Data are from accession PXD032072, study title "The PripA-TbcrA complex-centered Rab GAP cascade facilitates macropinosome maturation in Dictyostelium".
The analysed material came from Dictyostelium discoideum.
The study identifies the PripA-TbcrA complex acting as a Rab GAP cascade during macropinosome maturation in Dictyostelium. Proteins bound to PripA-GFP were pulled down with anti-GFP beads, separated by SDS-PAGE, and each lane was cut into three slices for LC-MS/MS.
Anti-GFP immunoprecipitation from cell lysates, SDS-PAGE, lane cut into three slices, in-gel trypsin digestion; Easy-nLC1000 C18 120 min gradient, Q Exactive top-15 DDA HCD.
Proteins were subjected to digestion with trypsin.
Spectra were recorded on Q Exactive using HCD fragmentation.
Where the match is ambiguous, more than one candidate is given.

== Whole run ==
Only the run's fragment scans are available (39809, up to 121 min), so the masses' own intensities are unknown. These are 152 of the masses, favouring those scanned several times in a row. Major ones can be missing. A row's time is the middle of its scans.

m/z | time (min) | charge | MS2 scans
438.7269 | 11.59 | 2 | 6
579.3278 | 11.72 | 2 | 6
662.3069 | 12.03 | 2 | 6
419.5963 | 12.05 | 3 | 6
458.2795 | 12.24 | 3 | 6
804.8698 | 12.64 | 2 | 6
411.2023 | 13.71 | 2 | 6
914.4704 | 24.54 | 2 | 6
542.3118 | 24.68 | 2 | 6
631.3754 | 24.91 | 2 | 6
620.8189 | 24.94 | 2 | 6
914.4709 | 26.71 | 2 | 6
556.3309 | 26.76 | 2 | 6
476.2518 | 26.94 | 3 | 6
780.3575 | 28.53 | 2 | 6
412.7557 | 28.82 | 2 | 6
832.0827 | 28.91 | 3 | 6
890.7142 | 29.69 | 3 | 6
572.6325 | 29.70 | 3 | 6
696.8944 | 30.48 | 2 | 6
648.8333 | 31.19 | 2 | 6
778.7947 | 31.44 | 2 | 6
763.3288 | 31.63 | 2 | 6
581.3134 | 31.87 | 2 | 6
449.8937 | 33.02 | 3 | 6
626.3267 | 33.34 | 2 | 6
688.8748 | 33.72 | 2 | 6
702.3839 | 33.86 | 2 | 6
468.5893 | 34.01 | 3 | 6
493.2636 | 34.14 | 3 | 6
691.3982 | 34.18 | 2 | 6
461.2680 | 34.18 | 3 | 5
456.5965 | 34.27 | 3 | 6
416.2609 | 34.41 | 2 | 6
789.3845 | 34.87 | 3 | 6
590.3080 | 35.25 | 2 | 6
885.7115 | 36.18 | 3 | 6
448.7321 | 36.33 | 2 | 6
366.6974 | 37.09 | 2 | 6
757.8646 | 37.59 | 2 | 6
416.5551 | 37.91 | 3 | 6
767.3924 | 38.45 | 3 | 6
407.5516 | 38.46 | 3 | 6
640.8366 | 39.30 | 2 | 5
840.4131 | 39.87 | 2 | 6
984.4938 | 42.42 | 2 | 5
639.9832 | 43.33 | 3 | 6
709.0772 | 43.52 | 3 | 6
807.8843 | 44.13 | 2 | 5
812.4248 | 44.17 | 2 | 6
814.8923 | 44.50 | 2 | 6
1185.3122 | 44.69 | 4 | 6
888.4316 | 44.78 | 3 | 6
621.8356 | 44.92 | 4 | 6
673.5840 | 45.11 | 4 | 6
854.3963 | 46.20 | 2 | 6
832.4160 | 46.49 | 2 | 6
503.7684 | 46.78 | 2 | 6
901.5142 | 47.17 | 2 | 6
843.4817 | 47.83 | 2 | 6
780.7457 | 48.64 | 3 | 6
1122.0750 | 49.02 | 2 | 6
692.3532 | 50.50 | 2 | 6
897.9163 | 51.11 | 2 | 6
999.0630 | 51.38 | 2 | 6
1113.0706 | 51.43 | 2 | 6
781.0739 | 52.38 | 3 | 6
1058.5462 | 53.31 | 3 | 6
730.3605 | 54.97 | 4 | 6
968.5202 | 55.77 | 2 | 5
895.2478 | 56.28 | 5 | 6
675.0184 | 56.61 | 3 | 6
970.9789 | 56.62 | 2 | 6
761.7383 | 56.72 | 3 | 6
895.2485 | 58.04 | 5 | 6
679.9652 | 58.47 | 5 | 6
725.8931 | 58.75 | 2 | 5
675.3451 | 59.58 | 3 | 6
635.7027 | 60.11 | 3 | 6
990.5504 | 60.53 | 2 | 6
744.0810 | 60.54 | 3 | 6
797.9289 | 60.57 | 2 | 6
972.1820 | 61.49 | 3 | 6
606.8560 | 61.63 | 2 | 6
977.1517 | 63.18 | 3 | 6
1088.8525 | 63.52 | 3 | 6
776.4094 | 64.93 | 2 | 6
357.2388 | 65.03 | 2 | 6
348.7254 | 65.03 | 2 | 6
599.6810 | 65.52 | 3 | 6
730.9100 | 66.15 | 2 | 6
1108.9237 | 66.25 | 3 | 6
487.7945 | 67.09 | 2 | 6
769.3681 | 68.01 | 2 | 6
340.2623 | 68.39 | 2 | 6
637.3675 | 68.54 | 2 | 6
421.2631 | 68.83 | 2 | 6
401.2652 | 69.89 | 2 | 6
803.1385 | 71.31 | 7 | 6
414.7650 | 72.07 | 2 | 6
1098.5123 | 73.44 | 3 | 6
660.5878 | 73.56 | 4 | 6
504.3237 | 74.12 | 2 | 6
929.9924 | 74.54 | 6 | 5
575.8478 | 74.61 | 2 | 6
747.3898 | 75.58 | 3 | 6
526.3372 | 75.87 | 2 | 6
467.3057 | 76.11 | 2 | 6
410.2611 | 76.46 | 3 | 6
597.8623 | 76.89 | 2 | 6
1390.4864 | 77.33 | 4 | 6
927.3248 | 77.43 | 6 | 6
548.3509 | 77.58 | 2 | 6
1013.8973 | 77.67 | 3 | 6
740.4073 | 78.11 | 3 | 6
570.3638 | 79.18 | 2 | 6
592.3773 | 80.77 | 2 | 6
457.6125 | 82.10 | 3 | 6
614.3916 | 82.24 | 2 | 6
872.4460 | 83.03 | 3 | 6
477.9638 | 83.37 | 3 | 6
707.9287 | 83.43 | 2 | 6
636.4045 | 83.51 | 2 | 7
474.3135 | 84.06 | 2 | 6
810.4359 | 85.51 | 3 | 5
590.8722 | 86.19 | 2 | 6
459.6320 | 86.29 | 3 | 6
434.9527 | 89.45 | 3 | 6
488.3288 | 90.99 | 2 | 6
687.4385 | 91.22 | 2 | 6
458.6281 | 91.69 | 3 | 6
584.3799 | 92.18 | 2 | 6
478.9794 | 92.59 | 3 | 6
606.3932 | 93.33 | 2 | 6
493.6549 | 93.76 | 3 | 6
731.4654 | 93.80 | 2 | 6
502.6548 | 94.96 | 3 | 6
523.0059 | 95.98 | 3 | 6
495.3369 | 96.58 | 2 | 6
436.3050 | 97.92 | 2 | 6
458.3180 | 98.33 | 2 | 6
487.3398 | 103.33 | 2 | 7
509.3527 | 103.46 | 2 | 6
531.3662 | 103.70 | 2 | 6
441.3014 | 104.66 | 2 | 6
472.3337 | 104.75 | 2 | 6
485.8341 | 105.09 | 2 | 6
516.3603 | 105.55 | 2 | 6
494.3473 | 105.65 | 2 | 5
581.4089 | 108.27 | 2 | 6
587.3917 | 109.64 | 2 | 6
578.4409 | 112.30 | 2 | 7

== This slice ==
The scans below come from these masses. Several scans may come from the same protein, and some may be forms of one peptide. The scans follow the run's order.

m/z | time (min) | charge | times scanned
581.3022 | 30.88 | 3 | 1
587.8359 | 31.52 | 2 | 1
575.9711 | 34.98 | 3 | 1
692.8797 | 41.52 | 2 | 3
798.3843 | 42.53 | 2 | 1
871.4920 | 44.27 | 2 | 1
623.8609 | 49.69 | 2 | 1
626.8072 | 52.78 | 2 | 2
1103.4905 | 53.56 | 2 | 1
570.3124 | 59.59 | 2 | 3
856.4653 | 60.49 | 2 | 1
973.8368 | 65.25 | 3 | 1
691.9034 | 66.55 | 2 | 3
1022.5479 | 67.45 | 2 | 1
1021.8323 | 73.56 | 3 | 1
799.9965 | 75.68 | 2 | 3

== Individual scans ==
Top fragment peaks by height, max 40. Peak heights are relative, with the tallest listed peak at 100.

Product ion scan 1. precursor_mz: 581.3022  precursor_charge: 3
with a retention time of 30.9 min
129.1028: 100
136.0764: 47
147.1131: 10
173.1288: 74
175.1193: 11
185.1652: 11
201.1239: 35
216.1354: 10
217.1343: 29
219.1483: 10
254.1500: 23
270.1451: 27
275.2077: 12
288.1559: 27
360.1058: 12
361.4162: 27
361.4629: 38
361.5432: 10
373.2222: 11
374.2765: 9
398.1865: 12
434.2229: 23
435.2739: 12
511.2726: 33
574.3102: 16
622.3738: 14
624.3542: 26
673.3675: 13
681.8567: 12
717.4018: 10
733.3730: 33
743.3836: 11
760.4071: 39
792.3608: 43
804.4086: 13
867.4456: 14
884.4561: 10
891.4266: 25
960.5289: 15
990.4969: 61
Identified fragments: y(1) (147.1131), y(2) (275.2077), y(3) (374.2765), y(6) (733.3730), y(7) (804.4086), b(3) (398.1865), b(4) (511.2726), b(5) (624.3542), b(7) (867.4456), b(7)++ (434.2229), y(1)-H2O (129.1028)
Candidate: M(ox)IHLLQDAADEDVKK, near certain, 98%
Protein: UPF0652 protein (DDB_G0293552, Q54BM8)

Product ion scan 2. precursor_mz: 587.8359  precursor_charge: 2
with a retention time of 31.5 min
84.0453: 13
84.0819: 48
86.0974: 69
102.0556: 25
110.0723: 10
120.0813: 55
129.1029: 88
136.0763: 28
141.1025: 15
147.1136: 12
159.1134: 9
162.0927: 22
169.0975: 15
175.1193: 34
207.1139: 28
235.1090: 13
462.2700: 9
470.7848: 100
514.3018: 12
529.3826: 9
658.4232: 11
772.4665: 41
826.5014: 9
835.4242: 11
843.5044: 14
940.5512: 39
Identified fragments: y(1) (175.1193), y(4) (529.3826), y(5) (658.4232), y(6) (772.4665), y(7) (843.5044), y(8) (940.5512), y(8)++ (470.7848), y(9)++ (514.3018), b(2) (235.1090), y(8)-NH3++ (462.2700), a(2) (207.1139), internal PA-CO (141.1025), internal PA (169.0975), immonium E-H2O (84.0453), immonium K-NH3 (84.0819), immonium L/I (86.0974), immonium E (102.0556), immonium F (120.0813)
Candidate: FSPANEILKR, near certain, 99%
Protein: Probable histidine ammonia-lyase (hal, Q54JI7)

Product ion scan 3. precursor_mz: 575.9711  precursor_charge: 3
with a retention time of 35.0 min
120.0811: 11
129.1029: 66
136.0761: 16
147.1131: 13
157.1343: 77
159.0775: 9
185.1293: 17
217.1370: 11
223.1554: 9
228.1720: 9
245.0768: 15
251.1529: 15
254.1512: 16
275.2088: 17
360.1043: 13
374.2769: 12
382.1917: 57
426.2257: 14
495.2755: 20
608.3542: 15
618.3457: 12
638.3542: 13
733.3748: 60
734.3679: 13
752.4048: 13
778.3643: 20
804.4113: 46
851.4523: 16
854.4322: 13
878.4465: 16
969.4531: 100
Relative to scan 1, the neutral mass is about 15.99 Da lighter. The peaks in common include scan 1's y(1), y(2), y(3), y(6) and y(7). Shifted by that mass, divided by the ion's charge: that scan's b(3) to 382.1917, b(4) to 495.2755, b(5) to 608.3542, b(7) to 851.4523, b(7)++ to 426.2257.
Identified fragments: y(1) (147.1131), y(2) (275.2088), y(3) (374.2769), y(5) (618.3457), y(6) (733.3748), y(7) (804.4113), b(3) (382.1917), b(4) (495.2755), b(5) (608.3542), b(7) (851.4523), b(7)++ (426.2257), y(1)-H2O (129.1029), a(2) (217.1370), internal DED (360.1043)
Candidate: MIHLLQDAADEDVKK, near certain, 99%
Protein: UPF0652 protein (DDB_G0293552, Q54BM8)

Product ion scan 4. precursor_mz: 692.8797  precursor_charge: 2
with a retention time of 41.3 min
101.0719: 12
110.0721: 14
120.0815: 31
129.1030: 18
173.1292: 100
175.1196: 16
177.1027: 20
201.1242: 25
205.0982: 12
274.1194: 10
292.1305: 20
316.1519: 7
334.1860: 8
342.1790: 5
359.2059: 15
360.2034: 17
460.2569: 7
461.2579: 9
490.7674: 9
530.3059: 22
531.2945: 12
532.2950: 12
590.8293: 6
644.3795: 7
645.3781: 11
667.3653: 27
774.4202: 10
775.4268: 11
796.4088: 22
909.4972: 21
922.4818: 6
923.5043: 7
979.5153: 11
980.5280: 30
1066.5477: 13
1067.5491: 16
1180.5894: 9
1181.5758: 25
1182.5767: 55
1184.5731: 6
Identified fragments: y(1) (175.1196), y(4) (360.2034), y(6) (530.3059), y(7) (667.3653), y(7)++ (334.1860), y(8) (796.4088), y(9) (909.4972), y(10) (980.5280), y(10)++ (490.7674), y(12)++ (590.8293), b(2) (205.0982), b(3) (292.1305), b(3)-H2O (274.1194), a(2) (177.1027), internal SL-CO (173.1292), internal SL (201.1242), immonium H (110.0721), immonium F (120.0815)
Candidate: GFSLALEHGIGGAR, very likely, 90%
Protein: UPF0652 protein (DDB_G0293552, Q54BM8)

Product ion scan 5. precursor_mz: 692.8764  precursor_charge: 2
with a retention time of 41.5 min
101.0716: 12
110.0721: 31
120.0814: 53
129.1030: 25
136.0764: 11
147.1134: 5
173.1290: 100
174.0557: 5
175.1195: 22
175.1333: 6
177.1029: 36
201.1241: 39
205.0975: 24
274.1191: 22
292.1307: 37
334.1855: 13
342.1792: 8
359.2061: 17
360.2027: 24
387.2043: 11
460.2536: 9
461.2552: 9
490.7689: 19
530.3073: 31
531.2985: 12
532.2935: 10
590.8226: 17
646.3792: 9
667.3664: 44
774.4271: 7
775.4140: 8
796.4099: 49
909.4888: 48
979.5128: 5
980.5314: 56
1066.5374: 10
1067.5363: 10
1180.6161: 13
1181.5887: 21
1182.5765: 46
The same precursor as scan 4 and at about the same time. The peaks in common include scan 4's y(6), y(7), y(7)++, y(8), y(9), y(10), y(10)++ and y(12)++.
Identified fragments: y(1) (175.1195), y(4) (360.2027), y(6) (530.3073), y(7) (667.3664), y(7)++ (334.1855), y(8) (796.4099), y(9) (909.4888), y(10) (980.5314), y(10)++ (490.7689), y(12)++ (590.8226), b(2) (205.0975), b(3) (292.1307), b(3)-H2O (274.1191), b(4)-H2O (387.2043), a(2) (177.1029), internal SL-CO (173.1290), internal SL (201.1241), immonium H (110.0721), immonium F (120.0814)
Candidate: GFSLALEHGIGGAR, near certain, 99%
Protein: UPF0652 protein (DDB_G0293552, Q54BM8)

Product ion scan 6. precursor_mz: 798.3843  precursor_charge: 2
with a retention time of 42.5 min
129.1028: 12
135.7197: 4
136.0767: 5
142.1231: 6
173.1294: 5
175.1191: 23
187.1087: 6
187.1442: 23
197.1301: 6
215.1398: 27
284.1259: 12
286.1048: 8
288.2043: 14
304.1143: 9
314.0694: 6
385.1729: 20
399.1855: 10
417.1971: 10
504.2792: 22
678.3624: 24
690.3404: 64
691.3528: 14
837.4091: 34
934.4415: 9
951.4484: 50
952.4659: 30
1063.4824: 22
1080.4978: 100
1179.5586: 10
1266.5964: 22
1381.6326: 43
Identified fragments: y(1) (175.1191), y(2) (288.2043), y(4) (504.2792), y(6) (690.3404), y(7) (837.4091), y(8) (951.4484), y(9) (1080.4978), y(10) (1179.5586), y(11) (1266.5964), y(12) (1381.6326), b(2) (215.1398), b(4) (417.1971), y(8)-NH3 (934.4415), y(9)-NH3 (1063.4824), b(2)-H2O (197.1301), b(4)-H2O (399.1855), a(2) (187.1442), internal SV (187.1087), internal TDS-H2O (286.1048), internal TDS (304.1143)
Candidate: ITDSVENFGESEIR, near certain, 99%
Protein: 26S proteasome non-ATPase regulatory subunit 6 (psmD6, Q55C75)

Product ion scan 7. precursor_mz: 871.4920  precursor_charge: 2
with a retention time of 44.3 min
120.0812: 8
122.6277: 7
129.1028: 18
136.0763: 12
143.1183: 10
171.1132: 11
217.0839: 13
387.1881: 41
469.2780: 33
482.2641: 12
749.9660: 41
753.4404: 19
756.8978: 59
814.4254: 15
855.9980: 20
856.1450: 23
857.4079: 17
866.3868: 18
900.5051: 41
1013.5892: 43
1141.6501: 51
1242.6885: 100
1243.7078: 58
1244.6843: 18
Identified fragments: y(4) (469.2780), y(6) (753.4404), y(7) (900.5051), y(8) (1013.5892), y(10) (1141.6501), y(11) (1242.6885), b(2) (171.1132), b(4) (387.1881), y(1)-H2O (129.1028), b(5)-H2O (482.2641), a(2) (143.1183), internal DT (217.0839), immonium F (120.0812)
Candidate: AVDTLTGALFQRPPQK, near certain, 99%
Protein: Probable H/ACA ribonucleoprotein complex subunit 4 (nola4, Q54T81)

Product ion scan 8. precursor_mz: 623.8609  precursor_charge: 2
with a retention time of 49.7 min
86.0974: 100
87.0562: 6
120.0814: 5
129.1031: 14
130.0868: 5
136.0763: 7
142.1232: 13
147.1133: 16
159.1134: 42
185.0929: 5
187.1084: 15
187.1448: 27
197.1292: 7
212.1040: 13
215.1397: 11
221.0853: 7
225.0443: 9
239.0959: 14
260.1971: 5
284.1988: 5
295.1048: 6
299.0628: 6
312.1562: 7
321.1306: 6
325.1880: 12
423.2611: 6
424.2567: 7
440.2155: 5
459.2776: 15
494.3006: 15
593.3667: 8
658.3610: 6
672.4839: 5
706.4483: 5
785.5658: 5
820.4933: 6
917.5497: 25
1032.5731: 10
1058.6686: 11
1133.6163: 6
Identified fragments: y(1) (147.1133), y(2) (260.1971), y(3) (423.2611), y(4) (494.3006), y(5) (593.3667), y(6) (706.4483), y(7) (820.4933), y(8) (917.5497), y(8)++ (459.2776), y(9) (1032.5731), y(10) (1133.6163), b(2) (215.1397), y(1)-H2O (129.1031), y(1)-NH3 (130.0868), b(2)-H2O (197.1292), b(3)-H2O (312.1562), a(2) (187.1448), internal PN (212.1040), internal LVA (284.1988), internal PNL (325.1880), internal PNLV (424.2567), internal DPNL (440.2155), internal PNLVAY (658.3610), immonium L/I (86.0974), immonium N (87.0562), immonium Y (136.0763)
Candidate: ITDPNLVAYIK, near certain, 99%
Protein: UPF0652 protein (DDB_G0293552, Q54BM8)

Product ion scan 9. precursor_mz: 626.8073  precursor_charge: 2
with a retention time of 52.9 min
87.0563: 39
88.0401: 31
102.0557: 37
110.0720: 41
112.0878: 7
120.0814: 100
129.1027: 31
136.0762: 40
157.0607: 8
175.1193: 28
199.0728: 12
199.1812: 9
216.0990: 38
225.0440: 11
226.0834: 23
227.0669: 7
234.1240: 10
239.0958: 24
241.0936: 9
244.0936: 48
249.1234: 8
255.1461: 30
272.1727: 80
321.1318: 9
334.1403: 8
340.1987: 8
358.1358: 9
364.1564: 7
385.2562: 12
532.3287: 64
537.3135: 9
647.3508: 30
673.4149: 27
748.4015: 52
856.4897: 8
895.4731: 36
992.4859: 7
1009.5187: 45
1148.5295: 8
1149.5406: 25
Identified fragments: y(1) (175.1193), y(2) (272.1727), y(3) (385.2562), y(4) (532.3287), y(5) (647.3508), y(6) (748.4015), y(7) (895.4731), y(8) (1009.5187), b(2) (244.0936), b(3) (358.1358), y(2)-NH3 (255.1461), y(8)-NH3 (992.4859), b(2)-H2O (226.0834), b(2)-NH3 (227.0669), a(1) (87.0563), a(2) (216.0990), internal FT (249.1234), immonium D (88.0401), immonium E (102.0557), immonium R-NH3 (112.0878), immonium F (120.0814)
Candidate: NENFTDFIPR, near certain, 99%
Protein: UPF0652 protein (DDB_G0293552, Q54BM8)

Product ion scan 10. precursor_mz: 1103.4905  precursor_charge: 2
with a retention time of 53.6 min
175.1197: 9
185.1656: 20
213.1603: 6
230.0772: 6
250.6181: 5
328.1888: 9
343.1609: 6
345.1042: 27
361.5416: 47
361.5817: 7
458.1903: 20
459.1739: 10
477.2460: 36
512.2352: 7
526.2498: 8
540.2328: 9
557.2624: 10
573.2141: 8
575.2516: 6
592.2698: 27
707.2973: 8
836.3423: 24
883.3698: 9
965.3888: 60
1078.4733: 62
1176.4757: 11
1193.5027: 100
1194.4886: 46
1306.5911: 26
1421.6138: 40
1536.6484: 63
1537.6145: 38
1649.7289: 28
Identified fragments: y(1) (175.1197), y(4) (477.2460), y(5) (592.2698), y(6) (707.2973), y(7) (836.3423), y(8) (965.3888), y(9) (1078.4733), y(10) (1193.5027), y(11) (1306.5911), y(12) (1421.6138), y(13) (1536.6484), y(14) (1649.7289), b(2) (213.1603), b(3) (328.1888), b(5) (557.2624), y(5)-NH3 (575.2516), y(10)-NH3 (1176.4757), b(5)-NH3 (540.2328), b(8)-NH3 (883.3698), a(2) (185.1656), internal DN (230.0772), internal LDN (343.1609), internal DND (345.1042), internal LDND (458.1903), internal DLDD (459.1739)
Candidate: VLDNDLDDIDIEEDDSTNR, near certain, 99%
Protein: UPF0652 protein (DDB_G0293552, Q54BM8)

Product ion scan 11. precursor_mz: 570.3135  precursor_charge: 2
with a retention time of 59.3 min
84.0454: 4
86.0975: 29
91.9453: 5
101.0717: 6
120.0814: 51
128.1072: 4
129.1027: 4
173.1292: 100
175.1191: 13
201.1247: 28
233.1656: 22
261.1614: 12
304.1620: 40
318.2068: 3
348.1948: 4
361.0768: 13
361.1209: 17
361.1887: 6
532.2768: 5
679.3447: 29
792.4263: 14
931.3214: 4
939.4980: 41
Identified fragments: y(1) (175.1191), y(2) (304.1620), y(4) (532.2768), y(5) (679.3447), y(6) (792.4263), y(7) (939.4980), b(2) (201.1247), b(3) (348.1948), a(2) (173.1292), internal FL-CO (233.1656), internal FL (261.1614), immonium E-H2O (84.0454), immonium L/I (86.0975), immonium F (120.0814)
Candidate: TVFLFLDER, near certain, 99%
Protein: UPF0652 protein (DDB_G0293552, Q54BM8)

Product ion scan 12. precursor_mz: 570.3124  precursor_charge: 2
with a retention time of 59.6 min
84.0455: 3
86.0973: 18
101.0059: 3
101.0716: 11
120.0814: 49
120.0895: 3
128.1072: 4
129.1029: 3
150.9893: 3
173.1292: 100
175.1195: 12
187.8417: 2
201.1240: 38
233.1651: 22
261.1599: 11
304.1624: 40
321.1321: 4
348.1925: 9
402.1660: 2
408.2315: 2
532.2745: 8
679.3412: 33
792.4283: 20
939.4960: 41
Same precursor as scan 11 and at about the same time. Recurring here: that scan's b(2), b(3), y(1), y(2), y(4), y(5), y(6) and y(7).
Identified fragments: y(1) (175.1195), y(2) (304.1624), y(4) (532.2745), y(5) (679.3412), y(6) (792.4283), y(7) (939.4960), b(2) (201.1240), b(3) (348.1925), y(3)-NH3 (402.1660), a(2) (173.1292), internal FL-CO (233.1651), internal FL (261.1599), internal FLF (408.2315), immonium E-H2O (84.0455), immonium L/I (86.0973), immonium F (120.0814)
Candidate: TVFLFLDER, near certain, 99%
Protein: UPF0652 protein (DDB_G0293552, Q54BM8)

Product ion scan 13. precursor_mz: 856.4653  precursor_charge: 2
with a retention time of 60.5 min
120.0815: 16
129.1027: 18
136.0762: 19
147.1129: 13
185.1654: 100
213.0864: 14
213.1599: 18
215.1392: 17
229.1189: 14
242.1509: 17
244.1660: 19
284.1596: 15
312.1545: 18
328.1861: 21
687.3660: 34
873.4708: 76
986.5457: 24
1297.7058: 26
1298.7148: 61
Identified fragments: y(1) (147.1129), y(2) (244.1660), y(6) (687.3660), y(8) (873.4708), y(9) (986.5457), y(12) (1297.7058), b(2) (213.1599), b(3) (328.1861), y(1)-H2O (129.1027), a(2) (185.1654), internal PD (213.0864), internal ID (229.1189), internal PDV (312.1545)
Candidate: VIDSPDVLSVINDTPK, near certain, 99%
Protein: 26S proteasome non-ATPase regulatory subunit 6 (psmD6, Q55C75)

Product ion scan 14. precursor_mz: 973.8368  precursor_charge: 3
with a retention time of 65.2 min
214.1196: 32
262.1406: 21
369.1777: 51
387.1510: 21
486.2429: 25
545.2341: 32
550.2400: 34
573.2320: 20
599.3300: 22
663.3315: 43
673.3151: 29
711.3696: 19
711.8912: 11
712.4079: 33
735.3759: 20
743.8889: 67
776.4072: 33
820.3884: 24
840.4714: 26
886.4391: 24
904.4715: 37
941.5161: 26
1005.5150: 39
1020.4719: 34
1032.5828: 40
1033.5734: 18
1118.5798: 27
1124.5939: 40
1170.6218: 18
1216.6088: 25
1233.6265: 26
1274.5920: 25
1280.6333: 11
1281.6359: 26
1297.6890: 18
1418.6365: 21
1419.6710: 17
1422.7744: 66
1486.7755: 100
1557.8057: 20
Identified fragments: y(2) (262.1406), y(9) (1032.5828), y(21)++ (1124.5939), b(4) (387.1510), b(5) (573.2320), a(5) (545.2341)
Candidate: VGDDWVGSSVIHLGDHNVPNSLVFIDK, toss-up, 60%
Protein: UPF0652 protein (DDB_G0293552, Q54BM8), if the peptide is right

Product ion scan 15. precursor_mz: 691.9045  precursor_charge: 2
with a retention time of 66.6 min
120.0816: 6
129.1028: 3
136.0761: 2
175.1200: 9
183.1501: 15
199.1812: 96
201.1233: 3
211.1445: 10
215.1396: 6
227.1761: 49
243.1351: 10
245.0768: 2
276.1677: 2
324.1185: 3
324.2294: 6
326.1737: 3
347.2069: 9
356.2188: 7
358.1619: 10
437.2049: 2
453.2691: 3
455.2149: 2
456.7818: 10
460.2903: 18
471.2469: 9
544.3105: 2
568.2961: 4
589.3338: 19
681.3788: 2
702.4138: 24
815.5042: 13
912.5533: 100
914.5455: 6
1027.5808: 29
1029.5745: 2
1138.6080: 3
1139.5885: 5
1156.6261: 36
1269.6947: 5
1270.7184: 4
Identified fragments: y(1) (175.1200), y(2) (276.1677), y(3) (347.2069), y(4) (460.2903), y(5) (589.3338), y(6) (702.4138), y(7) (815.5042), y(8) (912.5533), y(8)++ (456.7818), y(9) (1027.5808), y(10) (1156.6261), y(11) (1269.6947), b(2) (227.1761), b(3) (356.2188), b(4) (471.2469), b(5) (568.2961), b(6) (681.3788), y(10)-H2O (1138.6080), y(10)-NH3 (1139.5885), a(2) (199.1812), internal PL-CO (183.1501), internal PL (211.1445), internal LE-CO (215.1396), internal LE (243.1351), internal ED (245.0768), internal PLL (324.2294), internal DPL (326.1737), internal LED (358.1619), internal PLLE (453.2691), internal LEDP (455.2149)
Candidate: LLEDPLLELATR, near certain, 99%
Protein: UPF0652 protein (DDB_G0293552, Q54BM8)

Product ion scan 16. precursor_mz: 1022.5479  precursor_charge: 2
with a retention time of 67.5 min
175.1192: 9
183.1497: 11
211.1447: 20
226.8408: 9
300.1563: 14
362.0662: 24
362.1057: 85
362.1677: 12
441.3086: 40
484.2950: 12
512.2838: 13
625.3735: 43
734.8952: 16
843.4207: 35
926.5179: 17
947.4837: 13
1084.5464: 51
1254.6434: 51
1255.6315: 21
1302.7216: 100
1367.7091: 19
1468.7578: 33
Identified fragments: y(1) (175.1192), y(8) (947.4837), y(9) (1084.5464), y(11) (1254.6434), y(12) (1367.7091), y(13) (1468.7578), y(13)++ (734.8952), b(3) (300.1563)
Candidate: ALDYLTIGIHELSNISER, very likely, 90%
Protein: Probable histidine ammonia-lyase (hal, Q54JI7)

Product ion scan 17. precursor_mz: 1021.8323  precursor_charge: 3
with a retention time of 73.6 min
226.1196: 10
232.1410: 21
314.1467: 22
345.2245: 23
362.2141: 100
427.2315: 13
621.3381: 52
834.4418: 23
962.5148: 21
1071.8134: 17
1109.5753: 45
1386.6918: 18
Identified fragments: y(2) (232.1410), y(3) (345.2245), y(5) (621.3381), y(7) (834.4418), y(8) (962.5148), y(9) (1109.5753), b(3) (314.1467), b(4) (427.2315)
Candidate: GQQLVENKDFFENEEFFQNVFEIGR, very likely, 90%
Protein: UPF0652 protein (DDB_G0293552, Q54BM8)

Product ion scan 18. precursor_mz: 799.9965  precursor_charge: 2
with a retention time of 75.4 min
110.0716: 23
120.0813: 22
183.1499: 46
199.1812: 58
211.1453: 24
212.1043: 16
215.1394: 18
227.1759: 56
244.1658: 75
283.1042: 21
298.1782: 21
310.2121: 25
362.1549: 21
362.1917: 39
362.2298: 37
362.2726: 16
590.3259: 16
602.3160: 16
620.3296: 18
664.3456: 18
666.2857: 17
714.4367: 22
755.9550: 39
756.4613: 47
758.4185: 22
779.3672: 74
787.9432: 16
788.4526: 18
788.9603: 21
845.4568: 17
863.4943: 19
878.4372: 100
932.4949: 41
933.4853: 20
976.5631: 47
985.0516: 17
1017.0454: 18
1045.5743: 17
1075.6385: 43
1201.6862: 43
Identified fragments: y(2) (244.1658), y(7) (863.4943), y(8) (976.5631), y(9) (1075.6385), b(2) (227.1759), a(2) (199.1812), internal LSP (298.1782), internal PIV (310.2121)
Candidate: ILSPIVLTIEYIPK, very likely, 90%
Protein: UPF0652 protein (DDB_G0293552, Q54BM8)

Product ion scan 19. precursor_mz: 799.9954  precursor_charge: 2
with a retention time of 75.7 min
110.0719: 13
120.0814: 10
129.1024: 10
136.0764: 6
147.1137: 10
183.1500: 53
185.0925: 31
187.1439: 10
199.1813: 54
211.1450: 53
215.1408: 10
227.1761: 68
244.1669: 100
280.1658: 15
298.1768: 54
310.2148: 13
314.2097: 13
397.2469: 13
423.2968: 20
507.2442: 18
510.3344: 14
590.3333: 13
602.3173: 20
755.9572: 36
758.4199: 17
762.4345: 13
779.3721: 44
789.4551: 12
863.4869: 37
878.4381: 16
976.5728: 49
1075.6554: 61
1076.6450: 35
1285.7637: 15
The same precursor as scan 18 and at about the same time. Shared peaks include scan 18's b(2), y(2), y(7), y(8) and y(9).
Identified fragments: y(1) (147.1137), y(2) (244.1669), y(6) (762.4345), y(7) (863.4869), y(8) (976.5728), y(9) (1075.6554), y(11) (1285.7637), b(2) (227.1761), b(3) (314.2097), y(1)-H2O (129.1024), a(2) (199.1813), internal PI-CO (183.1500), internal SP (185.0925), internal LT-CO (187.1439), internal PI (211.1450), internal LT (215.1408), internal LSP-H2O (280.1658), internal LSP (298.1768), internal PIV (310.2148), internal SPIV (397.2469), internal PIVL (423.2968), internal TIEY (507.2442), immonium Y (136.0764)
Candidate: ILSPIVLTIEYIPK, near certain, 99%
Protein: UPF0652 protein (DDB_G0293552, Q54BM8)

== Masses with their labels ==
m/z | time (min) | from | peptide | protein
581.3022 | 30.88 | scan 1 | M(ox)IHLLQDAADEDVKK | DDB_G0293552
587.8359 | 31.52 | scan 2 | FSPANEILKR | hal
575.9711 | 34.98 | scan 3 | MIHLLQDAADEDVKK | DDB_G0293552
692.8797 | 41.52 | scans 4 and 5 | GFSLALEHGIGGAR | DDB_G0293552
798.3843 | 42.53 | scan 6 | ITDSVENFGESEIR | psmD6
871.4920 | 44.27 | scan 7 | AVDTLTGALFQRPPQK | nola4
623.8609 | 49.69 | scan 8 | ITDPNLVAYIK | DDB_G0293552
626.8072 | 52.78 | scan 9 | NENFTDFIPR | DDB_G0293552
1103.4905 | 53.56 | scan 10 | VLDNDLDDIDIEEDDSTNR | DDB_G0293552
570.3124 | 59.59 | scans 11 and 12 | TVFLFLDER | DDB_G0293552
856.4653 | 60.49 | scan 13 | VIDSPDVLSVINDTPK | psmD6
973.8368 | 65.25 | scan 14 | VGDDWVGSSVIHLGDHNVPNSLVFIDK (uncertain) | DDB_G0293552, if the peptide is right
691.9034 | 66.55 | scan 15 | LLEDPLLELATR | DDB_G0293552
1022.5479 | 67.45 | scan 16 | ALDYLTIGIHELSNISER | hal
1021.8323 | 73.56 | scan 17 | GQQLVENKDFFENEEFFQNVFEIGR | DDB_G0293552
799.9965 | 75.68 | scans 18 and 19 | ILSPIVLTIEYIPK | DDB_G0293552

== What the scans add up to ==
- Scans 1, 3, 4, 5, 8, 9, 10, 11, 12, 15, 17, 18 and 19: 9 peptides of UPF0652 protein (DDB_G0293552, Q54BM8). These scans cover residues 10-28, 200-209, 286-310, 327-341, 354-362, 367-378, 458-471 and 580-604 of its 677 residues. Scan 14 may belong here too.
- Scans 2 and 16: 2 peptides of Probable histidine ammonia-lyase (hal, Q54JI7). These scans cover residues 193-202 and 367-384 of its 539 residues.
- Scans 6 and 13: 2 peptides of 26S proteasome non-ATPase regulatory subunit 6 (psmD6, Q55C75). These scans cover residues 81-94 and 233-248 of its 382 residues.